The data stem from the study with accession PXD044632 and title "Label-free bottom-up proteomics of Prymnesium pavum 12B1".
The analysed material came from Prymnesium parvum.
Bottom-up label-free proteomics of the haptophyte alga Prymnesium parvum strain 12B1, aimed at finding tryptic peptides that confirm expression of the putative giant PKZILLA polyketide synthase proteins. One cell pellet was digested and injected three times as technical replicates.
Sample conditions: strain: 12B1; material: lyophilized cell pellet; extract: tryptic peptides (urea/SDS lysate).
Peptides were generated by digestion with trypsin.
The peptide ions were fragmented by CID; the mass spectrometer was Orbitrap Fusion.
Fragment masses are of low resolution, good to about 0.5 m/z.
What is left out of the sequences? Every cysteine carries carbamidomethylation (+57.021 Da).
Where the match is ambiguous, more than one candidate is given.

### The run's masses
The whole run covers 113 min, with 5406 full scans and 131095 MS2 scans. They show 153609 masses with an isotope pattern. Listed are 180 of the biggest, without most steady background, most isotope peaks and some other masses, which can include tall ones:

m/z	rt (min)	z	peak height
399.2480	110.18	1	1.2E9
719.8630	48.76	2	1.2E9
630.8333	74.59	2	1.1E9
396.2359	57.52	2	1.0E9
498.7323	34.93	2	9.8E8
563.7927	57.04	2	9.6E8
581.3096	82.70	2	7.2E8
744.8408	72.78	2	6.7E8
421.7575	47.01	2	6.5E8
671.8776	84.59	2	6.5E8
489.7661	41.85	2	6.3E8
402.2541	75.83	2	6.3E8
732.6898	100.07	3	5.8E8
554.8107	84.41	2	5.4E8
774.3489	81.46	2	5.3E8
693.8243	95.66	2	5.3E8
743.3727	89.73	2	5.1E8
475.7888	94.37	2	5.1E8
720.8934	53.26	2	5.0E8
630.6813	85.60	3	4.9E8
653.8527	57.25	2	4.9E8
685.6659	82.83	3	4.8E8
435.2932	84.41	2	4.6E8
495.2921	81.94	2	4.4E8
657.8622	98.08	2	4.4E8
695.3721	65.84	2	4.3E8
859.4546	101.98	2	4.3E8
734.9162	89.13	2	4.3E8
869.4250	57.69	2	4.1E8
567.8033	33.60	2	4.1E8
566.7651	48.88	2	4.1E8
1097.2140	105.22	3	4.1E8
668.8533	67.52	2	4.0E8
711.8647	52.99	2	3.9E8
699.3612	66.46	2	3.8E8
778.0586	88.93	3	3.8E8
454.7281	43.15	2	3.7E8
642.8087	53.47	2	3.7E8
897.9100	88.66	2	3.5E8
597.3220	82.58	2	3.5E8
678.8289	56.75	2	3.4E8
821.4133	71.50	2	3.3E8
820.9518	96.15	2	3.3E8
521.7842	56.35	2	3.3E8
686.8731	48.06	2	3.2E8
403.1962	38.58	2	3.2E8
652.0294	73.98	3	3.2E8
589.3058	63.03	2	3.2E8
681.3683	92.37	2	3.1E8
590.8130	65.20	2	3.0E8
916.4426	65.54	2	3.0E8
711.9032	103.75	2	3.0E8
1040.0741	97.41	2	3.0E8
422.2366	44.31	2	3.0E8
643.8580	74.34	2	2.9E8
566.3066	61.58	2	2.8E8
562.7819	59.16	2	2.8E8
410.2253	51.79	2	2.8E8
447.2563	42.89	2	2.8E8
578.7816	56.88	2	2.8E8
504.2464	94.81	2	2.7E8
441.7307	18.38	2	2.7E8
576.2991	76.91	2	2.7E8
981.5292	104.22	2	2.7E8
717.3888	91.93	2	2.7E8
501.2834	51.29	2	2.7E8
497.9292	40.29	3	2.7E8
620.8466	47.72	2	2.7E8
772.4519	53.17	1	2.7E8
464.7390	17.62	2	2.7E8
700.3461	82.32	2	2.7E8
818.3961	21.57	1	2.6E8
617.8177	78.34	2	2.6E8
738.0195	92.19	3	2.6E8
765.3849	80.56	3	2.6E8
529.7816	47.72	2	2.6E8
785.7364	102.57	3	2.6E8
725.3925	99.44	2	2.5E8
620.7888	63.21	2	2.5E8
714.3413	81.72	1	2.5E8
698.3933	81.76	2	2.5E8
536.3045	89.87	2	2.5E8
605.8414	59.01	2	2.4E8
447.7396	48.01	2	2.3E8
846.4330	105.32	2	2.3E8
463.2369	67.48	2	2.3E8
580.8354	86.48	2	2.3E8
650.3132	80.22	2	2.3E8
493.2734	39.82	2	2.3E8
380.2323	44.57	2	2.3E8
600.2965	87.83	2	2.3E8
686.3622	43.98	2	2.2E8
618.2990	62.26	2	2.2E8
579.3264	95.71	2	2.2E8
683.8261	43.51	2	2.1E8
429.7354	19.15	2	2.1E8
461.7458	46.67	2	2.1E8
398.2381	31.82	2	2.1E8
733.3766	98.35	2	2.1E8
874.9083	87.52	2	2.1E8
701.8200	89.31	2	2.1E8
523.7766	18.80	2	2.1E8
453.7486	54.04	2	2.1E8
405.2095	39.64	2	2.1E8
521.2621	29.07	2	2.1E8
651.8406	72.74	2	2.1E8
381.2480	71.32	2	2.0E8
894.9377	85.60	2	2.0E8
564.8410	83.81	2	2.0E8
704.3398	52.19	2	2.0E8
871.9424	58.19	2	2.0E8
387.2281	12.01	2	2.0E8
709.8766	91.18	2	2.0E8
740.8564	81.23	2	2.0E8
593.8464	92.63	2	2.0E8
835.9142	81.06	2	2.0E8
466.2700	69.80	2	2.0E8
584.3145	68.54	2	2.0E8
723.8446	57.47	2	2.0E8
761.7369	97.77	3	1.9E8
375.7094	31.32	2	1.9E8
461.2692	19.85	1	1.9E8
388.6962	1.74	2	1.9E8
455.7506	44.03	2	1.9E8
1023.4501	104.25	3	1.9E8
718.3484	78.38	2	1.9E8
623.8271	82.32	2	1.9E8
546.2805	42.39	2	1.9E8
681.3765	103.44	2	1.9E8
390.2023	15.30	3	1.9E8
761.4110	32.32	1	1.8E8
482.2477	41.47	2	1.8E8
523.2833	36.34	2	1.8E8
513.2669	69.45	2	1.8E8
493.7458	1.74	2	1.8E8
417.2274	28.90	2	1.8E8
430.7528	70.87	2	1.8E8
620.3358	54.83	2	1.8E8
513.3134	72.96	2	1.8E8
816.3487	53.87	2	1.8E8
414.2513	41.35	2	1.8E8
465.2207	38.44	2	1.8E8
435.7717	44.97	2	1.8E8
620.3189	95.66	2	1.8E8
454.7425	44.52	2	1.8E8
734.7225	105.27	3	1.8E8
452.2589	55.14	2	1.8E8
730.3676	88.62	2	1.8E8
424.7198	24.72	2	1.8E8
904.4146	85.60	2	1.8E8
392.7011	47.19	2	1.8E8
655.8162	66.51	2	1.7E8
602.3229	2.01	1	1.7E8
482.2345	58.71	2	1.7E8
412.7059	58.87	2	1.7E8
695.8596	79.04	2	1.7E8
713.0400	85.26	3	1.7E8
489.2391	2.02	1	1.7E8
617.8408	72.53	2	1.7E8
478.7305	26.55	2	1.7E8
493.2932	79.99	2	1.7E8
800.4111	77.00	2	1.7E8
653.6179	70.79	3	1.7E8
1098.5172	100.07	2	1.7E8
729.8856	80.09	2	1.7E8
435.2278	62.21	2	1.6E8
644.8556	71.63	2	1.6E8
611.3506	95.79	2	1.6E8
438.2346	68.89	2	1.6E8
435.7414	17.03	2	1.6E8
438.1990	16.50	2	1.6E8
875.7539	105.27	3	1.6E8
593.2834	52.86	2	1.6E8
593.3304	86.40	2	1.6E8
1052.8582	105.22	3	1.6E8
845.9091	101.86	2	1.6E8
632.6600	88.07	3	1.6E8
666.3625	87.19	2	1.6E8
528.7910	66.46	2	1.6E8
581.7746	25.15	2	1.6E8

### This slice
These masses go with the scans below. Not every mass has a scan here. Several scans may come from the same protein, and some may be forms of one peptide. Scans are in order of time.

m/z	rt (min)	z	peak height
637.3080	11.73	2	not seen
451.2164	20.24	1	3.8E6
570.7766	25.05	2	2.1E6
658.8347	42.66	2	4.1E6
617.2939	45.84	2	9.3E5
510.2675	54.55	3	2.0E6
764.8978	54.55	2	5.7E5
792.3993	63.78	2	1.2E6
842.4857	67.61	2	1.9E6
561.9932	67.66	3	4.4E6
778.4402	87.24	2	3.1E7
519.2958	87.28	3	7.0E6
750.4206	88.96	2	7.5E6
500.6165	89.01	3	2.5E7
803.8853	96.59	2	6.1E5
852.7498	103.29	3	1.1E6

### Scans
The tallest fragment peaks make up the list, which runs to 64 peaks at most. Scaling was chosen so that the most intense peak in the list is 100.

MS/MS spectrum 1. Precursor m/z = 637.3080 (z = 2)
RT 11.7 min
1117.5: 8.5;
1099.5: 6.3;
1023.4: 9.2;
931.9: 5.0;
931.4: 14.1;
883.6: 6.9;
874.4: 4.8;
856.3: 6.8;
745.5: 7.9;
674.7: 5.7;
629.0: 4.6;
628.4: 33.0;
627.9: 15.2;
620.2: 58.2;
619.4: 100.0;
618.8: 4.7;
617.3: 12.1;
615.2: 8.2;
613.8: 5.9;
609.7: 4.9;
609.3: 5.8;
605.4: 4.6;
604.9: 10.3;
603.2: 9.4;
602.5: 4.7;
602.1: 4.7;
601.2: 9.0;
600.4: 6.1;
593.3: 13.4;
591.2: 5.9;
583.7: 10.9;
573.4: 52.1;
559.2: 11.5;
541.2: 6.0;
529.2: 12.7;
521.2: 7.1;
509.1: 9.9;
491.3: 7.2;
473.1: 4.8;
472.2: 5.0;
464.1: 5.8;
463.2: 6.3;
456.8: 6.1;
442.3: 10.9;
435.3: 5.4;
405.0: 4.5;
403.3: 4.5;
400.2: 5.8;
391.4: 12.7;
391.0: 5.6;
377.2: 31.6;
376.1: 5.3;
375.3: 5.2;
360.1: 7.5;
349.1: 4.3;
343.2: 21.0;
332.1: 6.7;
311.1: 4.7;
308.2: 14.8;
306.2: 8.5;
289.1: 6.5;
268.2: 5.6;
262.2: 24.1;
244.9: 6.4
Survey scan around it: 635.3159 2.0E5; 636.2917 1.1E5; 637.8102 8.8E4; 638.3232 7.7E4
Matched peaks: 874.4 y8, 931.4 y9, 1117.5 y11, 559.2 y11²⁺, 343.2 b3, 529.2 b5, 609.3 b6-NH3, 628.4 precursor-H2O²⁺
Likeliest peptide: RADGEPTEATAR [75%]
From: ubiquitinyl hydrolase 1 (AB1Y20_006712, A0AB34IYJ4), if the peptide is right

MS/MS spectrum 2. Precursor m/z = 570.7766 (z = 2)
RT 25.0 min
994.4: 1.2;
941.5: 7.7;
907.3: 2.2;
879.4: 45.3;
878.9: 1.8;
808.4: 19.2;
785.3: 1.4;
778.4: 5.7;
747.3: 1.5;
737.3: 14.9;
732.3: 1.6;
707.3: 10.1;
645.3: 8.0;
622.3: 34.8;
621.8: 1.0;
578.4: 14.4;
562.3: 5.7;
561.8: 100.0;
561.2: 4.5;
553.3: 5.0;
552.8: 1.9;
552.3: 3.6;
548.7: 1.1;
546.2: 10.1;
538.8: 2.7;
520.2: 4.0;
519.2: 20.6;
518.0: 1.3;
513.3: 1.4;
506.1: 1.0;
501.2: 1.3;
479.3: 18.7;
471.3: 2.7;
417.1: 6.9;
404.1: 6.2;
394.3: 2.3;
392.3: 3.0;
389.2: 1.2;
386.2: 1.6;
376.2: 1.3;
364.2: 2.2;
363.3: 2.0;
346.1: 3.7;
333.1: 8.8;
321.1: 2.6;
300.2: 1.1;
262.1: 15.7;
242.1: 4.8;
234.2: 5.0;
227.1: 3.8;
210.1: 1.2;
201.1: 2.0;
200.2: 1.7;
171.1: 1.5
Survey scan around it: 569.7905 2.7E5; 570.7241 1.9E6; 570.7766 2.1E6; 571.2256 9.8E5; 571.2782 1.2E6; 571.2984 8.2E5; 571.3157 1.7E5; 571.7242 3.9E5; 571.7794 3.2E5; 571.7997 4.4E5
Matched peaks: 234.2 y2, 321.1 y3, 392.3 y4, 479.3 y5, 578.4 y6, 707.3 y7, 778.4 y8, 941.5 y9, 471.3 y9²⁺, 363.3 b3, 907.3 b9, 346.1 b3-NH3, 417.1 b4-NH3, 546.2 b5-NH3, 645.3 b6-NH3, 879.4 a9, 561.8 precursor-H2O²⁺
Likeliest peptide: QAYAEVSASSK [99%]
From: PspA/IM30 family protein (AB1Y20_021106, A0AB34JJG1)

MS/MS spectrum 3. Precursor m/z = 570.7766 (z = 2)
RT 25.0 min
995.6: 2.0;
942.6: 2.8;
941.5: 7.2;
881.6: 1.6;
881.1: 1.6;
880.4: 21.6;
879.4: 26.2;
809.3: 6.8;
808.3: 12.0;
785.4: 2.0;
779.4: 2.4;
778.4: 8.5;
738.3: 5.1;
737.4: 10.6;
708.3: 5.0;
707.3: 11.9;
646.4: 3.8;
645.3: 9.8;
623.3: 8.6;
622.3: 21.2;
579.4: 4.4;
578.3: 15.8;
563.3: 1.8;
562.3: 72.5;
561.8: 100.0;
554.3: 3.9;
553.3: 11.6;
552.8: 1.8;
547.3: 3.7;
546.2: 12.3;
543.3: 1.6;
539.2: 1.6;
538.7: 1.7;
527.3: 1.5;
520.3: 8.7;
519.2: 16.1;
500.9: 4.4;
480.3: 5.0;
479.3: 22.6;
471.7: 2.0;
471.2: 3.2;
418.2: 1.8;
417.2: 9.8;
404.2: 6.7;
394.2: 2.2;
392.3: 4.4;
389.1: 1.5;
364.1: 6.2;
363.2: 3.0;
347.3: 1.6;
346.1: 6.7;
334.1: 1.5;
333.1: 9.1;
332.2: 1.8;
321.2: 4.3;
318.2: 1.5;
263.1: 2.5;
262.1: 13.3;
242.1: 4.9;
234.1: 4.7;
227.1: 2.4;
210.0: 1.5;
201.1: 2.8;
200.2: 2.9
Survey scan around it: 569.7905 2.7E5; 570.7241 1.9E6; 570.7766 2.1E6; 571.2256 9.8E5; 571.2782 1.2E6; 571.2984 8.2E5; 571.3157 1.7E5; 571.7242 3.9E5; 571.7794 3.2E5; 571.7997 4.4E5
Same precursor as scan 2 and at about the same time. Recurring here: that scan's y3, y4, y5, y6, y7, y8, y9 and y9²⁺.
Matched peaks: 234.1 y2, 321.2 y3, 392.3 y4, 479.3 y5, 578.3 y6, 707.3 y7, 778.4 y8, 941.5 y9, 471.2 y9²⁺, 200.2 b2, 363.2 b3, 346.1 b3-NH3, 417.2 b4-NH3, 546.2 b5-NH3, 645.3 b6-NH3, 879.4 a9, 561.8 precursor-H2O²⁺, 418.2 b4-NH3+i, 480.3 y5+i, 547.3 b5-NH3+i, 579.4 y6+i, 646.4 b6-NH3+i, 708.3 y7+i, 779.4 y8+i, 942.6 y9+i
Likeliest peptide: QAYAEVSASSK [99%]
From: PspA/IM30 family protein (AB1Y20_021106, A0AB34JJG1)

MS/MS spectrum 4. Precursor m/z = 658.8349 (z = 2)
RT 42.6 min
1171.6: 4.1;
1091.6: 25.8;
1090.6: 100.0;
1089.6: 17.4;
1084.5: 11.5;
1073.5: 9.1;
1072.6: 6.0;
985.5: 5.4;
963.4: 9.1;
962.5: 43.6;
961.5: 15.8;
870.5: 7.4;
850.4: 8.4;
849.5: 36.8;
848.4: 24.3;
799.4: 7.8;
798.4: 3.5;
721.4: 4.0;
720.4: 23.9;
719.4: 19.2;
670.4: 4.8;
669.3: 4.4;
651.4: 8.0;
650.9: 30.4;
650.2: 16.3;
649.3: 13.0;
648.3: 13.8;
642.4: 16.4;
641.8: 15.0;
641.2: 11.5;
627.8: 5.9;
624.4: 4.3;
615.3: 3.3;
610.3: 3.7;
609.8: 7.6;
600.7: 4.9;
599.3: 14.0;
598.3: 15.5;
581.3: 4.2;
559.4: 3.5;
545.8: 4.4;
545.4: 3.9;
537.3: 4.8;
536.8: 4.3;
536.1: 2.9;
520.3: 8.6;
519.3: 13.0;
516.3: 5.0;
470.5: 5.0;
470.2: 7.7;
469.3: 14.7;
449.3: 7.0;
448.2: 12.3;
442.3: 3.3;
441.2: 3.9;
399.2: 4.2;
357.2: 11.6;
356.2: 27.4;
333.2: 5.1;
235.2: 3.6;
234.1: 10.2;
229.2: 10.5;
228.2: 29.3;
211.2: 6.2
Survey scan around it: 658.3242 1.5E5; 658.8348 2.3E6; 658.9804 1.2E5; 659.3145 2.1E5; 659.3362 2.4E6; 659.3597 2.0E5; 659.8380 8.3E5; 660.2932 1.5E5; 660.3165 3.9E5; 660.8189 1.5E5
Matched peaks: 234.1 y2, 333.2 y3, 448.2 y4, 519.3 y5, 648.3 y6, 719.4 y7, 848.4 y8, 961.5 y9, 1089.6 y10, 545.4 y10²⁺, 228.2 b2, 356.2 b3, 469.3 b4, 598.3 b5, 669.3 b6, 798.4 b7, 1072.6 y10-NH3, 211.2 b2-NH3, 581.3 b5-NH3
Likeliest peptide: VQQLEAEADVSK [99%]
From: PspA/IM30 family protein (AB1Y20_021106, A0AB34JJG1)

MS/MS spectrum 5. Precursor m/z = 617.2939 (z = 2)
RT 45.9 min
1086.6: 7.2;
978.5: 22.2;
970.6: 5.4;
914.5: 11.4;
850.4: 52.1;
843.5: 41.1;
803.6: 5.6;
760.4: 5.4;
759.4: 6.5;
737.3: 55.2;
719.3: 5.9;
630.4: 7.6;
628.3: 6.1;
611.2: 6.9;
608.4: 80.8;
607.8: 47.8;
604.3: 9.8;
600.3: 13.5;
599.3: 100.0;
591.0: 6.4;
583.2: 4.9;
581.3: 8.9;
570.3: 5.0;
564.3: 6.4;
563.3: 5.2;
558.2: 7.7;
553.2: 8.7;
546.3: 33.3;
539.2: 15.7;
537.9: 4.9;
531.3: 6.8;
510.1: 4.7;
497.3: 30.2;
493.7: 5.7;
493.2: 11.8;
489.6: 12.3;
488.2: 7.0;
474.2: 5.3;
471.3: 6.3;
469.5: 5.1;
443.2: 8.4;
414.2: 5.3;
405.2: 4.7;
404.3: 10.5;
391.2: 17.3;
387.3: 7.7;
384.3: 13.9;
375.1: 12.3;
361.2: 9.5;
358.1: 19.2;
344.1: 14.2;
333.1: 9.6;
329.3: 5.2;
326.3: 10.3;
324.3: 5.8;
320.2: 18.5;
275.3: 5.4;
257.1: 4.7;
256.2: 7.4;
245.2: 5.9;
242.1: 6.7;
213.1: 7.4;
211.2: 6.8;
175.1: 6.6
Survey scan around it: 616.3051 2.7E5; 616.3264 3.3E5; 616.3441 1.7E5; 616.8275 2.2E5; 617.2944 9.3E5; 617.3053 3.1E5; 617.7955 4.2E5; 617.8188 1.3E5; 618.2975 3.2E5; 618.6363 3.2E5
Matched peaks: 175.1 y1, 333.1 y3, 493.2 y4, 737.3 y6, 850.4 y7, 978.5 y8, 489.6 y8²⁺, 546.3 y9²⁺, 256.2 b3, 384.3 b4, 497.3 b5, 604.3 y5-H2O, 719.3 y6-H2O, 608.4 precursor-H2O²⁺
Likeliest peptide: AAIQLDECGTR [99%]
From: Uncharacterized protein (AB1Y20_007526, A0AB34IXQ9)

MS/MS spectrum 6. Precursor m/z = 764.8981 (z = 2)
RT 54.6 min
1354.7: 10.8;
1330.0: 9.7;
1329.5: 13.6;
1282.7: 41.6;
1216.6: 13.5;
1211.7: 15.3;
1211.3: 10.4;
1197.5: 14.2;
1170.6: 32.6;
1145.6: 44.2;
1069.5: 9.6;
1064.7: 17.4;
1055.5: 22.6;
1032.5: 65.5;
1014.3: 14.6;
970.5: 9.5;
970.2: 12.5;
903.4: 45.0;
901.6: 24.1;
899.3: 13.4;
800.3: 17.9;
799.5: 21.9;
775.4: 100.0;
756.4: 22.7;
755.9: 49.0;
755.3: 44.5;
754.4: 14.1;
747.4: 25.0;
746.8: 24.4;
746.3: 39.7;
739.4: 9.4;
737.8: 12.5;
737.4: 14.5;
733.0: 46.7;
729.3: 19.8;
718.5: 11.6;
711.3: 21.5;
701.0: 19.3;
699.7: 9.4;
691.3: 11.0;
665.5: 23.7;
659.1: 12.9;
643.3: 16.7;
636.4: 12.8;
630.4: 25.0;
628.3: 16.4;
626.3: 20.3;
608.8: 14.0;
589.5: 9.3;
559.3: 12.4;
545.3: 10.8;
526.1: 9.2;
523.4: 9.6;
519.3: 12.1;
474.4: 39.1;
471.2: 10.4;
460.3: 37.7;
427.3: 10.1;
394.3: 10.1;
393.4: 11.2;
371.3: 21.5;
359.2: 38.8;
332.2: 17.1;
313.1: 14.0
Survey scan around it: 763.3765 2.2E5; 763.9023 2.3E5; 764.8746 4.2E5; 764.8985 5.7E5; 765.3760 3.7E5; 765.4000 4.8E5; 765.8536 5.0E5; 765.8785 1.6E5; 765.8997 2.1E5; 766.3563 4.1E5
Matched peaks: 359.2 y3, 474.4 y4, 718.5 y6, 775.4 y7, 903.4 y8, 1032.5 y9, 1145.6 y10, 1216.6 y11, 608.8 y11²⁺, 665.5 y12²⁺, 313.1 b3, 626.3 b6, 754.4 b7, 1055.5 b10, 1170.6 b11, 1354.7 b13, 737.4 b7-NH3, 755.9 precursor-H2O²⁺
Likeliest peptide: AQLALEKGEDDLAR [99%]
From: PspA/IM30 family protein (AB1Y20_021106, A0AB34JJG1)

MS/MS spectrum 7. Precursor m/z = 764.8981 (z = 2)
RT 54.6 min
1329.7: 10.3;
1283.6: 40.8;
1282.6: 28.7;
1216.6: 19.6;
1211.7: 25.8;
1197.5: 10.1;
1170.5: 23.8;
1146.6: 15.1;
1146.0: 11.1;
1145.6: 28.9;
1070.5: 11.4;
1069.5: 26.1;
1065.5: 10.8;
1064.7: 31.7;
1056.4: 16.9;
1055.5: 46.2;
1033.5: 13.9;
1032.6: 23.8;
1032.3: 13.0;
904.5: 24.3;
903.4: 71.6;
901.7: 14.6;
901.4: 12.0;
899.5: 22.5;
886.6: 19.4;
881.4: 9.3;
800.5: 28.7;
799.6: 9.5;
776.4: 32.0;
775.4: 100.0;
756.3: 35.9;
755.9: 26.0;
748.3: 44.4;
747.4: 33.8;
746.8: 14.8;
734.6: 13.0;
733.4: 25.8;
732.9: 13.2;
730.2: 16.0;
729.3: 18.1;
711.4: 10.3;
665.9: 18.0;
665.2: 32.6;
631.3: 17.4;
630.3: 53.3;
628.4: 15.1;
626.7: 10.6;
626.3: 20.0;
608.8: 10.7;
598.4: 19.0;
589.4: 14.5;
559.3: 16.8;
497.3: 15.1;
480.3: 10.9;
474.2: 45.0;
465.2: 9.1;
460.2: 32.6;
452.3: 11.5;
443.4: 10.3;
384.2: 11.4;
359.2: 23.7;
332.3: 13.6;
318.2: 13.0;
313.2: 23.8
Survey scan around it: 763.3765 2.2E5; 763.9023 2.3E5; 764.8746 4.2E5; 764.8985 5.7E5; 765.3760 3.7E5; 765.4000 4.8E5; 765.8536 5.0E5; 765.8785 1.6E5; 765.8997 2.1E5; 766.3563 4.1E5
The same precursor as scan 6 and at about the same time. Shared peaks include scan 6's y3, y4, y7, y8, y10, y11, y11²⁺ and y12²⁺.
Matched peaks: 359.2 y3, 474.2 y4, 589.4 y5, 775.4 y7, 903.4 y8, 452.3 y8²⁺, 1145.6 y10, 1216.6 y11, 608.8 y11²⁺, 1329.7 y12, 665.2 y12²⁺, 313.2 b3, 384.2 b4, 497.3 b5, 626.3 b6, 1055.5 b10, 1170.5 b11, 1283.6 b12, 480.3 b5-NH3, 598.4 a6, 756.3 precursor-H2O²⁺, 776.4 y7+i, 904.5 y8+i, 1056.4 b10+i
Likeliest peptide: AQLALEKGEDDLAR [99%]
From: PspA/IM30 family protein (AB1Y20_021106, A0AB34JJG1)

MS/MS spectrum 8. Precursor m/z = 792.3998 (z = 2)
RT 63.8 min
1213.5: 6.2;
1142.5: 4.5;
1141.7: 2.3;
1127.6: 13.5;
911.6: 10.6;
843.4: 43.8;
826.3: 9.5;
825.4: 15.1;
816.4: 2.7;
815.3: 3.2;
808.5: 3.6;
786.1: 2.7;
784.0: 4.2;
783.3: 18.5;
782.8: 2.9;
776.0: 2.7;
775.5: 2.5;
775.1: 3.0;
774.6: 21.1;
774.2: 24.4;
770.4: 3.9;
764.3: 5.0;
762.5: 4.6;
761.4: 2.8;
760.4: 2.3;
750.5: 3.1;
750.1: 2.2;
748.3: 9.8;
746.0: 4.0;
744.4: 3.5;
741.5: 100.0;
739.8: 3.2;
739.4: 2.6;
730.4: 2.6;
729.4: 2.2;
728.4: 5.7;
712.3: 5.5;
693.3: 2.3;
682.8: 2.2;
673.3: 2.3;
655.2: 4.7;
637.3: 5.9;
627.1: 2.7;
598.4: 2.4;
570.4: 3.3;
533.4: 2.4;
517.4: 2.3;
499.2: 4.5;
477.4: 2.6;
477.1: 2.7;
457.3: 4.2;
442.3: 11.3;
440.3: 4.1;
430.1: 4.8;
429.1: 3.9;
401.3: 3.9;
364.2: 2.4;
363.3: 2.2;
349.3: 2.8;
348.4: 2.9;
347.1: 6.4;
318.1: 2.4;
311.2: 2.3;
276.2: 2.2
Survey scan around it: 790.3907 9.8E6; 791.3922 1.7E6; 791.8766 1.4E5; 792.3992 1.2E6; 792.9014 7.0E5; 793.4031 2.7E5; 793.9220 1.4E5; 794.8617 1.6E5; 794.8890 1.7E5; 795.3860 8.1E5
Matched peaks: 442.3 y4, 741.5 y7, 911.6 y9, 1127.6 y11, 457.3 b5, 673.3 b7, 730.4 b8, 843.4 b9, 1142.5 b12, 1213.5 b13, 440.3 b5-NH3, 712.3 b8-H2O, 825.4 b9-H2O, 783.3 precursor-H2O²⁺, 826.3 b9-H2O+i
Likeliest peptide: SALNASEGIPSDAPVR [90%]
From: Uncharacterized protein (AB1Y20_002668, A0AB34JA00)

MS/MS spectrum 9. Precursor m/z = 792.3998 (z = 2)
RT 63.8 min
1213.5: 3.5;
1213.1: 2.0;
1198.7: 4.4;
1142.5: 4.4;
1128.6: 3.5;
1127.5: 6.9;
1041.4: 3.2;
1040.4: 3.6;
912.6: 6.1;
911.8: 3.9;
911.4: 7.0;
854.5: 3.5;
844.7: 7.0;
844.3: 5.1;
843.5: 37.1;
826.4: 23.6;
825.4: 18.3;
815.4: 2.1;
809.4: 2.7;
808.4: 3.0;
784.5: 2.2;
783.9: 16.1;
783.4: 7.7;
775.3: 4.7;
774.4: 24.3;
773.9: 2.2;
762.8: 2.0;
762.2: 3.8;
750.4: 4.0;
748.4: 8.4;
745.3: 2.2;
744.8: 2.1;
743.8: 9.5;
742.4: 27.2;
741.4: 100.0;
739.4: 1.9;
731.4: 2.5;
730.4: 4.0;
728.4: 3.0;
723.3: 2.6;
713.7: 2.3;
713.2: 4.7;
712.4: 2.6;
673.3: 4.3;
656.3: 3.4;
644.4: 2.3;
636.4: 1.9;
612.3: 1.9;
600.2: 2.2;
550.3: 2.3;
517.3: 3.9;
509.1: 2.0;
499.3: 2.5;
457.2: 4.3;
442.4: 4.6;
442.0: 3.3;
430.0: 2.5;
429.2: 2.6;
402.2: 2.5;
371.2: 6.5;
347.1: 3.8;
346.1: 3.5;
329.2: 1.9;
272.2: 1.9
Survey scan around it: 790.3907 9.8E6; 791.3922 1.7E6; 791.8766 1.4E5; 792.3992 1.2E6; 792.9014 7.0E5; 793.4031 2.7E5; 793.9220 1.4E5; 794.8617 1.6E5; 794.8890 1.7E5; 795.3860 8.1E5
The same precursor as scan 8 and at about the same time. Recurring here: that scan's b7, b8, b9, b12, b13, y4, y7 and y11.
Matched peaks: 371.2 y3, 442.4 y4, 644.4 y6, 741.4 y7, 854.5 y8, 1040.4 y10, 1127.5 y11, 1198.7 y12, 272.2 b3, 457.2 b5, 673.3 b7, 730.4 b8, 843.5 b9, 1142.5 b12, 1213.5 b13, 656.3 b7-NH3, 712.4 b8-H2O, 825.4 b9-H2O, 826.4 b9-NH3, 429.2 a5, 783.4 precursor-H2O²⁺, 731.4 b8+i, 742.4 y7+i, 844.3 b9+i, 1128.6 y11+i
Likeliest peptide: SALNASEGIPSDAPVR [99%]
From: Uncharacterized protein (AB1Y20_002668, A0AB34JA00)

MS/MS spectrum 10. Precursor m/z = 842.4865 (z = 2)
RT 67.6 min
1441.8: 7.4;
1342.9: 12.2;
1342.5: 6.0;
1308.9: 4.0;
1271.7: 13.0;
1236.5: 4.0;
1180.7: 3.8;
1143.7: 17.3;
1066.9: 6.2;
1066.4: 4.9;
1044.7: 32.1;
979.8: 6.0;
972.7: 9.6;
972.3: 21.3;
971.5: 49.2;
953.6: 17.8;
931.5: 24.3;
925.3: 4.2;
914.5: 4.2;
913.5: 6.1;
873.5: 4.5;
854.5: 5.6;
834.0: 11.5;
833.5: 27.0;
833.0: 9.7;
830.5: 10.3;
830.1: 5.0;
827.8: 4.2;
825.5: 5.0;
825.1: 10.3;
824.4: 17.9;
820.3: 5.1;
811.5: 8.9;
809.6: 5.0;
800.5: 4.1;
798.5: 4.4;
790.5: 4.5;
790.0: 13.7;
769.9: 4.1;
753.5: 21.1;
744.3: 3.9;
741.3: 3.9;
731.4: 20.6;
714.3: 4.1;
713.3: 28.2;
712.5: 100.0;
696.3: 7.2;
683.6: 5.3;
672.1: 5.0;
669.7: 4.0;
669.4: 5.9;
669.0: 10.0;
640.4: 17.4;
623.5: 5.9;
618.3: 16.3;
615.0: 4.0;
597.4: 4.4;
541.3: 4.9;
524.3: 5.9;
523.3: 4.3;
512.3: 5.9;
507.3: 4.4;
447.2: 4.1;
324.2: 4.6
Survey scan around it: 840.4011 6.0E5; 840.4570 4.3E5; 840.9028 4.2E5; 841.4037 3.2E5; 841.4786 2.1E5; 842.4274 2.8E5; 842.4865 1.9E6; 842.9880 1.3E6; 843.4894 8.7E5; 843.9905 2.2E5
Matched peaks: 618.3 y5, 731.4 y6, 830.5 y7, 931.5 y8, 1044.7 y9, 1143.7 y10, 1271.7 y11, 1342.9 y12, 1441.8 y13, 541.3 b5, 640.4 b6, 753.5 b7, 854.5 b8, 953.6 b9, 1180.7 b11, 1308.9 b12, 913.5 y8-H2O, 712.5 y13-H2O²⁺, 324.2 b3-H2O, 523.3 b5-H2O, 524.3 b5-NH3, 833.5 precursor-H2O²⁺
Likeliest peptide: KNVAQVLTVINQTQK [99%]
From: 60S ribosomal protein L35 (AB1Y20_022697, A0AB34JJK4)

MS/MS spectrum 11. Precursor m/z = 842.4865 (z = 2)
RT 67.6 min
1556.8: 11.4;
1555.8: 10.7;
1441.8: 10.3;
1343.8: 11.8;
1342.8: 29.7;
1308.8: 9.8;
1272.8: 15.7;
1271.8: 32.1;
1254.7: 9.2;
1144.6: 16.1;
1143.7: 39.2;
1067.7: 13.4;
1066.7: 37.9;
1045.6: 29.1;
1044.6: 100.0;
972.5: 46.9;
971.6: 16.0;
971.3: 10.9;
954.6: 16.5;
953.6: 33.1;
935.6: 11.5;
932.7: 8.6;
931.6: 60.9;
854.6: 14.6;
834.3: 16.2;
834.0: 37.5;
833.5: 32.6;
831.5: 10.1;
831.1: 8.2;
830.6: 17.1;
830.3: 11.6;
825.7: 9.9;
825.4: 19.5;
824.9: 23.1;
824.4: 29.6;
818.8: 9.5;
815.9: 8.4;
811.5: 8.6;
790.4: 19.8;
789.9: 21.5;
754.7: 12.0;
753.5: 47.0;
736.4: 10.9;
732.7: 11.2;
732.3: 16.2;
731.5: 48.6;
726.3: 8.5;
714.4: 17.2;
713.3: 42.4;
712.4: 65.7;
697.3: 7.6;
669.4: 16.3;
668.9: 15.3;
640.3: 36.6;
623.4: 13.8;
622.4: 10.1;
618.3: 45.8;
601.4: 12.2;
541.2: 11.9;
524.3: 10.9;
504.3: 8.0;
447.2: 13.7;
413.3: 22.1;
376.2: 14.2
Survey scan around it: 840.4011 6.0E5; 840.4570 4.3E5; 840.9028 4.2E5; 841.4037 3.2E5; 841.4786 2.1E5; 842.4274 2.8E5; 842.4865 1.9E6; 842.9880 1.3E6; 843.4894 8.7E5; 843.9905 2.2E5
Same precursor as scan 10 and at about the same time. Shared peaks include that scan's y6, y7, y8, y9, y10, y11, y12 and y13.
Matched peaks: 376.2 y3, 504.3 y4, 618.3 y5, 731.5 y6, 830.6 y7, 931.6 y8, 1044.6 y9, 1143.7 y10, 1271.8 y11, 1342.8 y12, 1441.8 y13, 1555.8 y14, 413.3 b4, 541.2 b5, 640.3 b6, 753.5 b7, 854.6 b8, 953.6 b9, 1066.7 b10, 1308.8 b12, 601.4 y5-NH3, 1254.7 y11-NH3, 524.3 b5-NH3, 622.4 b6-H2O, 623.4 b6-NH3, 736.4 b7-NH3, 935.6 b9-H2O, 697.3 b13-NH3²⁺, 833.5 precursor-H2O²⁺, 754.7 b7+i, 932.7 y8+i, 954.6 b9+i, 1045.6 y9+i, 1067.7 b10+i, 1144.6 y10+i, 1272.8 y11+i, 1343.8 y12+i, 1556.8 y14+i
Likeliest peptide: KNVAQVLTVINQTQK [99%]
From: 60S ribosomal protein L35 (AB1Y20_022697, A0AB34JJK4)

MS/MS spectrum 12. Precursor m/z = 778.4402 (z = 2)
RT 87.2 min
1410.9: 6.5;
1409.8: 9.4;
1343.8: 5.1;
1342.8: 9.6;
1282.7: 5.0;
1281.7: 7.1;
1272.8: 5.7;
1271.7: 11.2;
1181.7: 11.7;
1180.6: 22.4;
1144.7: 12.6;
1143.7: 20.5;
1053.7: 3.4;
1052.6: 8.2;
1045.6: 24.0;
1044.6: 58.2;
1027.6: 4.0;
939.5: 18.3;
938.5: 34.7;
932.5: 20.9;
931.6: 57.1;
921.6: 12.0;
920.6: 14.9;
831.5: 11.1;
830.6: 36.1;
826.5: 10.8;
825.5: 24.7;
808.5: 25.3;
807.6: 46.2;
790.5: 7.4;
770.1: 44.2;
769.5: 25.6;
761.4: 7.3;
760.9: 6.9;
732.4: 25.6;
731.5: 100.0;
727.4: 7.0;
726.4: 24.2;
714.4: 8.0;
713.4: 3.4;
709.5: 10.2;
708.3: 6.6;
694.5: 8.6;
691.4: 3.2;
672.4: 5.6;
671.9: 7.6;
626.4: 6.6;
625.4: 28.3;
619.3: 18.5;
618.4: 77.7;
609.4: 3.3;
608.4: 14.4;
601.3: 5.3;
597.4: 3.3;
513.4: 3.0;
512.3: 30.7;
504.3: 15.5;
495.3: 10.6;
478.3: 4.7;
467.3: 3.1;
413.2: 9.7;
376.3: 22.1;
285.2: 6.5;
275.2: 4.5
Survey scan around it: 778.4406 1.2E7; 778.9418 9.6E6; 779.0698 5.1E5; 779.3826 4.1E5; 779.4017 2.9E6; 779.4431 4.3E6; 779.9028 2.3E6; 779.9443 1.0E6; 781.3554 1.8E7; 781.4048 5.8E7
Against scan 10, the neutral mass is about 128.09 Da lighter. Shared peaks include that scan's y5, y6, y7, y8, y9, y10, y11 and y12. Moved by the same mass: that scan's b5 to 413.2 (b4 here), b6 to 512.3 (b5 here), b7 to 625.4 (b6 here), b8 to 726.4 (b7 here), b9 to 825.5 (b8 here).
Matched peaks: 275.2 y2, 376.3 y3, 504.3 y4, 618.4 y5, 731.5 y6, 830.6 y7, 931.6 y8, 1044.6 y9, 1143.7 y10, 1271.7 y11, 1342.8 y12, 671.9 y12²⁺, 285.2 b3, 413.2 b4, 512.3 b5, 625.4 b6, 726.4 b7, 825.5 b8, 938.5 b9, 1052.6 b10, 1180.6 b11, 1281.7 b12, 1409.8 b13, 601.3 y5-NH3, 713.4 y6-H2O, 714.4 y6-NH3, 1027.6 y9-NH3, 495.3 b5-NH3, 608.4 b6-NH3, 708.3 b7-H2O, 709.5 b7-NH3, 807.6 b8-H2O, 920.6 b9-H2O, 597.4 a6, 769.5 precursor-H2O²⁺, 513.4 b5+i, 609.4 b6-NH3+i, 619.3 y5+i, 626.4 b6+i, 727.4 b7+i, 732.4 y6+i, 826.5 b8+i, 831.5 y7+i, 932.5 y8+i, 939.5 b9+i, 1045.6 y9+i, 1053.7 b10+i, 1144.7 y10+i, 1181.7 b11+i, 1272.8 y11+i, 1282.7 b12+i, 1343.8 y12+i, 1410.9 b13+i
Likeliest peptide: NVAQVLTVINQTQK [99%]
From: 60S ribosomal protein L35 (AB1Y20_022697, A0AB34JJK4)

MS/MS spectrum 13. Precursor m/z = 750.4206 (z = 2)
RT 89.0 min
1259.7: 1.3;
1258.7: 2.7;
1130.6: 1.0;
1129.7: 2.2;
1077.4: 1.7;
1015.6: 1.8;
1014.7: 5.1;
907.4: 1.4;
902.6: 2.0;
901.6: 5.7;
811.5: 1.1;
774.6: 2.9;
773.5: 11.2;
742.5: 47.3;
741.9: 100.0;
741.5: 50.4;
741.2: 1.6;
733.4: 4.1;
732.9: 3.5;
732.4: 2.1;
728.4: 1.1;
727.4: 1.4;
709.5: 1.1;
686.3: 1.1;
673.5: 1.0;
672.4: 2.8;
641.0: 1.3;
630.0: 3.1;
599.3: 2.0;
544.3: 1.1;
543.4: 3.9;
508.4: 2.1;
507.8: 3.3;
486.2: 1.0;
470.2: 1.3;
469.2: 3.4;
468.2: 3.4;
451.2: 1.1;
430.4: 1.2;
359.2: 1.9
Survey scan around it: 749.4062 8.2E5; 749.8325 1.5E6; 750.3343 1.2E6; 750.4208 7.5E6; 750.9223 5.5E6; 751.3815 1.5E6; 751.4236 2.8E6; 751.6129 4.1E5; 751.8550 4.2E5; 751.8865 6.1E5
Matched peaks: 359.2 y3, 543.4 y5, 672.4 y6, 773.5 y7, 901.6 y8, 1014.7 y9, 507.8 y9²⁺, 1129.7 y10, 1258.7 y11, 630.0 y11²⁺, 727.4 b6, 468.2 b4-H2O, 741.5 precursor-H2O²⁺, 544.3 y5+i, 673.5 y6+i, 774.6 y7+i, 902.6 y8+i, 1015.6 y9+i, 1130.6 y10+i, 1259.7 y11+i
Likeliest peptide: QLEDLKTELAALR [99%]
From: 60S ribosomal protein L35 (AB1Y20_022697, A0AB34JJK4)

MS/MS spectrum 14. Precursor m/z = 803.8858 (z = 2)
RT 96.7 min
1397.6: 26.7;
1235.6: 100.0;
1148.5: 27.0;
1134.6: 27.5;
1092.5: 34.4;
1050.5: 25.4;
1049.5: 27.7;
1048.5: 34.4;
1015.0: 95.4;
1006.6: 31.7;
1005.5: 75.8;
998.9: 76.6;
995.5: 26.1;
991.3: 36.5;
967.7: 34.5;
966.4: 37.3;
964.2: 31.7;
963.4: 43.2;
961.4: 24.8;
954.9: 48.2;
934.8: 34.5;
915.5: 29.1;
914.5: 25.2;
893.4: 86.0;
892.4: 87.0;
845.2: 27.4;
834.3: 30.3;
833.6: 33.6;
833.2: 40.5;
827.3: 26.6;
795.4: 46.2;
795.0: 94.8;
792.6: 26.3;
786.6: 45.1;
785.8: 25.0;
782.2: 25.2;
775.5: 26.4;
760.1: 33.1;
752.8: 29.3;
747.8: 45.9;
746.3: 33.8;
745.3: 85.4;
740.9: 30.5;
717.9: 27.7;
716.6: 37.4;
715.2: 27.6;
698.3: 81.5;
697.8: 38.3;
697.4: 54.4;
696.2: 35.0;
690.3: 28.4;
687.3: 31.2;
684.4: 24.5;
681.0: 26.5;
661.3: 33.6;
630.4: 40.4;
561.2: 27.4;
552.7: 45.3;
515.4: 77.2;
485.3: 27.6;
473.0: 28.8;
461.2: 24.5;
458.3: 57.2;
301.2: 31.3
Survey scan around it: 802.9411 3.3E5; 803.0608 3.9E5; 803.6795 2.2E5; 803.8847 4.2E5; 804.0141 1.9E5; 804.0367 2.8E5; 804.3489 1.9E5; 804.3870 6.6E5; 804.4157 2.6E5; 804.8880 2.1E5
Matched peaks: 458.3 y4, 515.4 y5, 630.4 y6, 745.3 y7, 892.4 y8, 1005.5 y9, 1134.6 y10, 1235.6 y11, 775.5 y14²⁺, 715.2 b7, 1092.5 b10, 795.0 precursor-H2O²⁺, 746.3 y7+i, 1006.6 y9+i
Likeliest peptide: GNSITELFDDGPSVR [99%]
From: Uncharacterized protein (AB1Y20_002668, A0AB34JA00)

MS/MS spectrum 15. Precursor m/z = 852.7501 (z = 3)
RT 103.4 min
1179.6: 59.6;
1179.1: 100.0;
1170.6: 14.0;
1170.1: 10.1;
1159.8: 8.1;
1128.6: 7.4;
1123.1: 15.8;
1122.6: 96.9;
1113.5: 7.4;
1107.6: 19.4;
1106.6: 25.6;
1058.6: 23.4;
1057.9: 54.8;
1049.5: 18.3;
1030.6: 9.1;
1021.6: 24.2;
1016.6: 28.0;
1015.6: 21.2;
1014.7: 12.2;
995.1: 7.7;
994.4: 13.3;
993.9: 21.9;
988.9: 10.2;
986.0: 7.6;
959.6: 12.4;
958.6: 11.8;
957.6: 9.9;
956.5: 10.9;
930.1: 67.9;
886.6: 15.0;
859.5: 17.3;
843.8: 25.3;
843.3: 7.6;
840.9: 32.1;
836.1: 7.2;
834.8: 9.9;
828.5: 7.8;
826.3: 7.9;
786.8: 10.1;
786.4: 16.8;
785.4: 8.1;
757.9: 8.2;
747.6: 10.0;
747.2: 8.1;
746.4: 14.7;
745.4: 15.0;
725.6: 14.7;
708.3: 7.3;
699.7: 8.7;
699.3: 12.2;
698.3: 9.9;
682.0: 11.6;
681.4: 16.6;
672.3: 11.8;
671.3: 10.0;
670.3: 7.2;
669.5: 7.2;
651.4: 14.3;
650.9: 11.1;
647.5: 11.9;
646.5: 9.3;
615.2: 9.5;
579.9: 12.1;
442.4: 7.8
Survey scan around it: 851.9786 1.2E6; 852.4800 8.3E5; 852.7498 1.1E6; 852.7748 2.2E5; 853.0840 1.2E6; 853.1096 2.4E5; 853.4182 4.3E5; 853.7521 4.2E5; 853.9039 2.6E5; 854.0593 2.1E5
Matched peaks: 757.9 y13²⁺, 886.6 y16²⁺, 930.1 y17²⁺, 993.9 y18²⁺, 1057.9 y19²⁺, 1122.6 y20²⁺, 1179.1 y21²⁺, 698.3 b6, 785.4 b7, 672.3 b13²⁺, 1113.5 y20-H2O²⁺, 681.4 b6-NH3, 1170.1 b21²⁺ or y21-H2O²⁺
Likeliest peptide: AQIEQQSGSITSLYESMKDLEAK [90%]
From: PspA/IM30 family protein (AB1Y20_021106, A0AB34JJG1)

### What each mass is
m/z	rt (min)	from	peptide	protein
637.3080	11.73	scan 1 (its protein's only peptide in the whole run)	RADGEPTEATAR (uncertain)	ubiquitinyl hydrolase 1 (A0AB34IYJ4), if the peptide is right (rests on one peptide)
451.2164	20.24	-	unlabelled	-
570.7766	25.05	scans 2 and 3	QAYAEVSASSK	PspA/IM30 family protein (A0AB34JJG1)
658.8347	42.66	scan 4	VQQLEAEADVSK	PspA/IM30 family protein (A0AB34JJG1)
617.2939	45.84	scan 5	AAIQLDECGTR	Uncharacterized protein (A0AB34IXQ9)
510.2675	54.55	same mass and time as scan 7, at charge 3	AQLALEKGEDDLAR	PspA/IM30 family protein (A0AB34JJG1)
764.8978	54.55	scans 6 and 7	AQLALEKGEDDLAR	PspA/IM30 family protein (A0AB34JJG1)
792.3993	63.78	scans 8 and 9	SALNASEGIPSDAPVR	Uncharacterized protein (A0AB34JA00)
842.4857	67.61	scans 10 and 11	KNVAQVLTVINQTQK	60S ribosomal protein L35 (A0AB34JJK4)
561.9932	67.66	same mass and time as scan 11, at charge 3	KNVAQVLTVINQTQK	60S ribosomal protein L35 (A0AB34JJK4)
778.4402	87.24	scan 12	NVAQVLTVINQTQK	60S ribosomal protein L35 (A0AB34JJK4)
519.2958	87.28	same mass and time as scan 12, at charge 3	NVAQVLTVINQTQK	60S ribosomal protein L35 (A0AB34JJK4)
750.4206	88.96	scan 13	QLEDLKTELAALR	60S ribosomal protein L35 (A0AB34JJK4)
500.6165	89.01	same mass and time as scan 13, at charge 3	QLEDLKTELAALR	60S ribosomal protein L35 (A0AB34JJK4)
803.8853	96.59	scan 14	GNSITELFDDGPSVR	Uncharacterized protein (A0AB34JA00)
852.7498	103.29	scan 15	AQIEQQSGSITSLYESMKDLEAK	PspA/IM30 family protein (A0AB34JJG1)

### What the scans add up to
- Scans 2, 3, 4, 6, 7 and 15: 4 peptides of PspA/IM30 family protein (AB1Y20_021106, A0AB34JJG1). These scans cover residues 85-95, 115-128, 146-168 and 215-226 of its 287 residues.
- Scans 8, 9 and 14: 2 peptides of Uncharacterized protein (AB1Y20_002668, A0AB34JA00). These scans cover residues 14-29 and 1297-1311 of its 2563 residues.
- Scans 10, 11, 12 and 13: 3 peptides of 60S ribosomal protein L35 (AB1Y20_022697, A0AB34JJK4). These scans cover residues 19-31 and 51-65 of its 122 residues.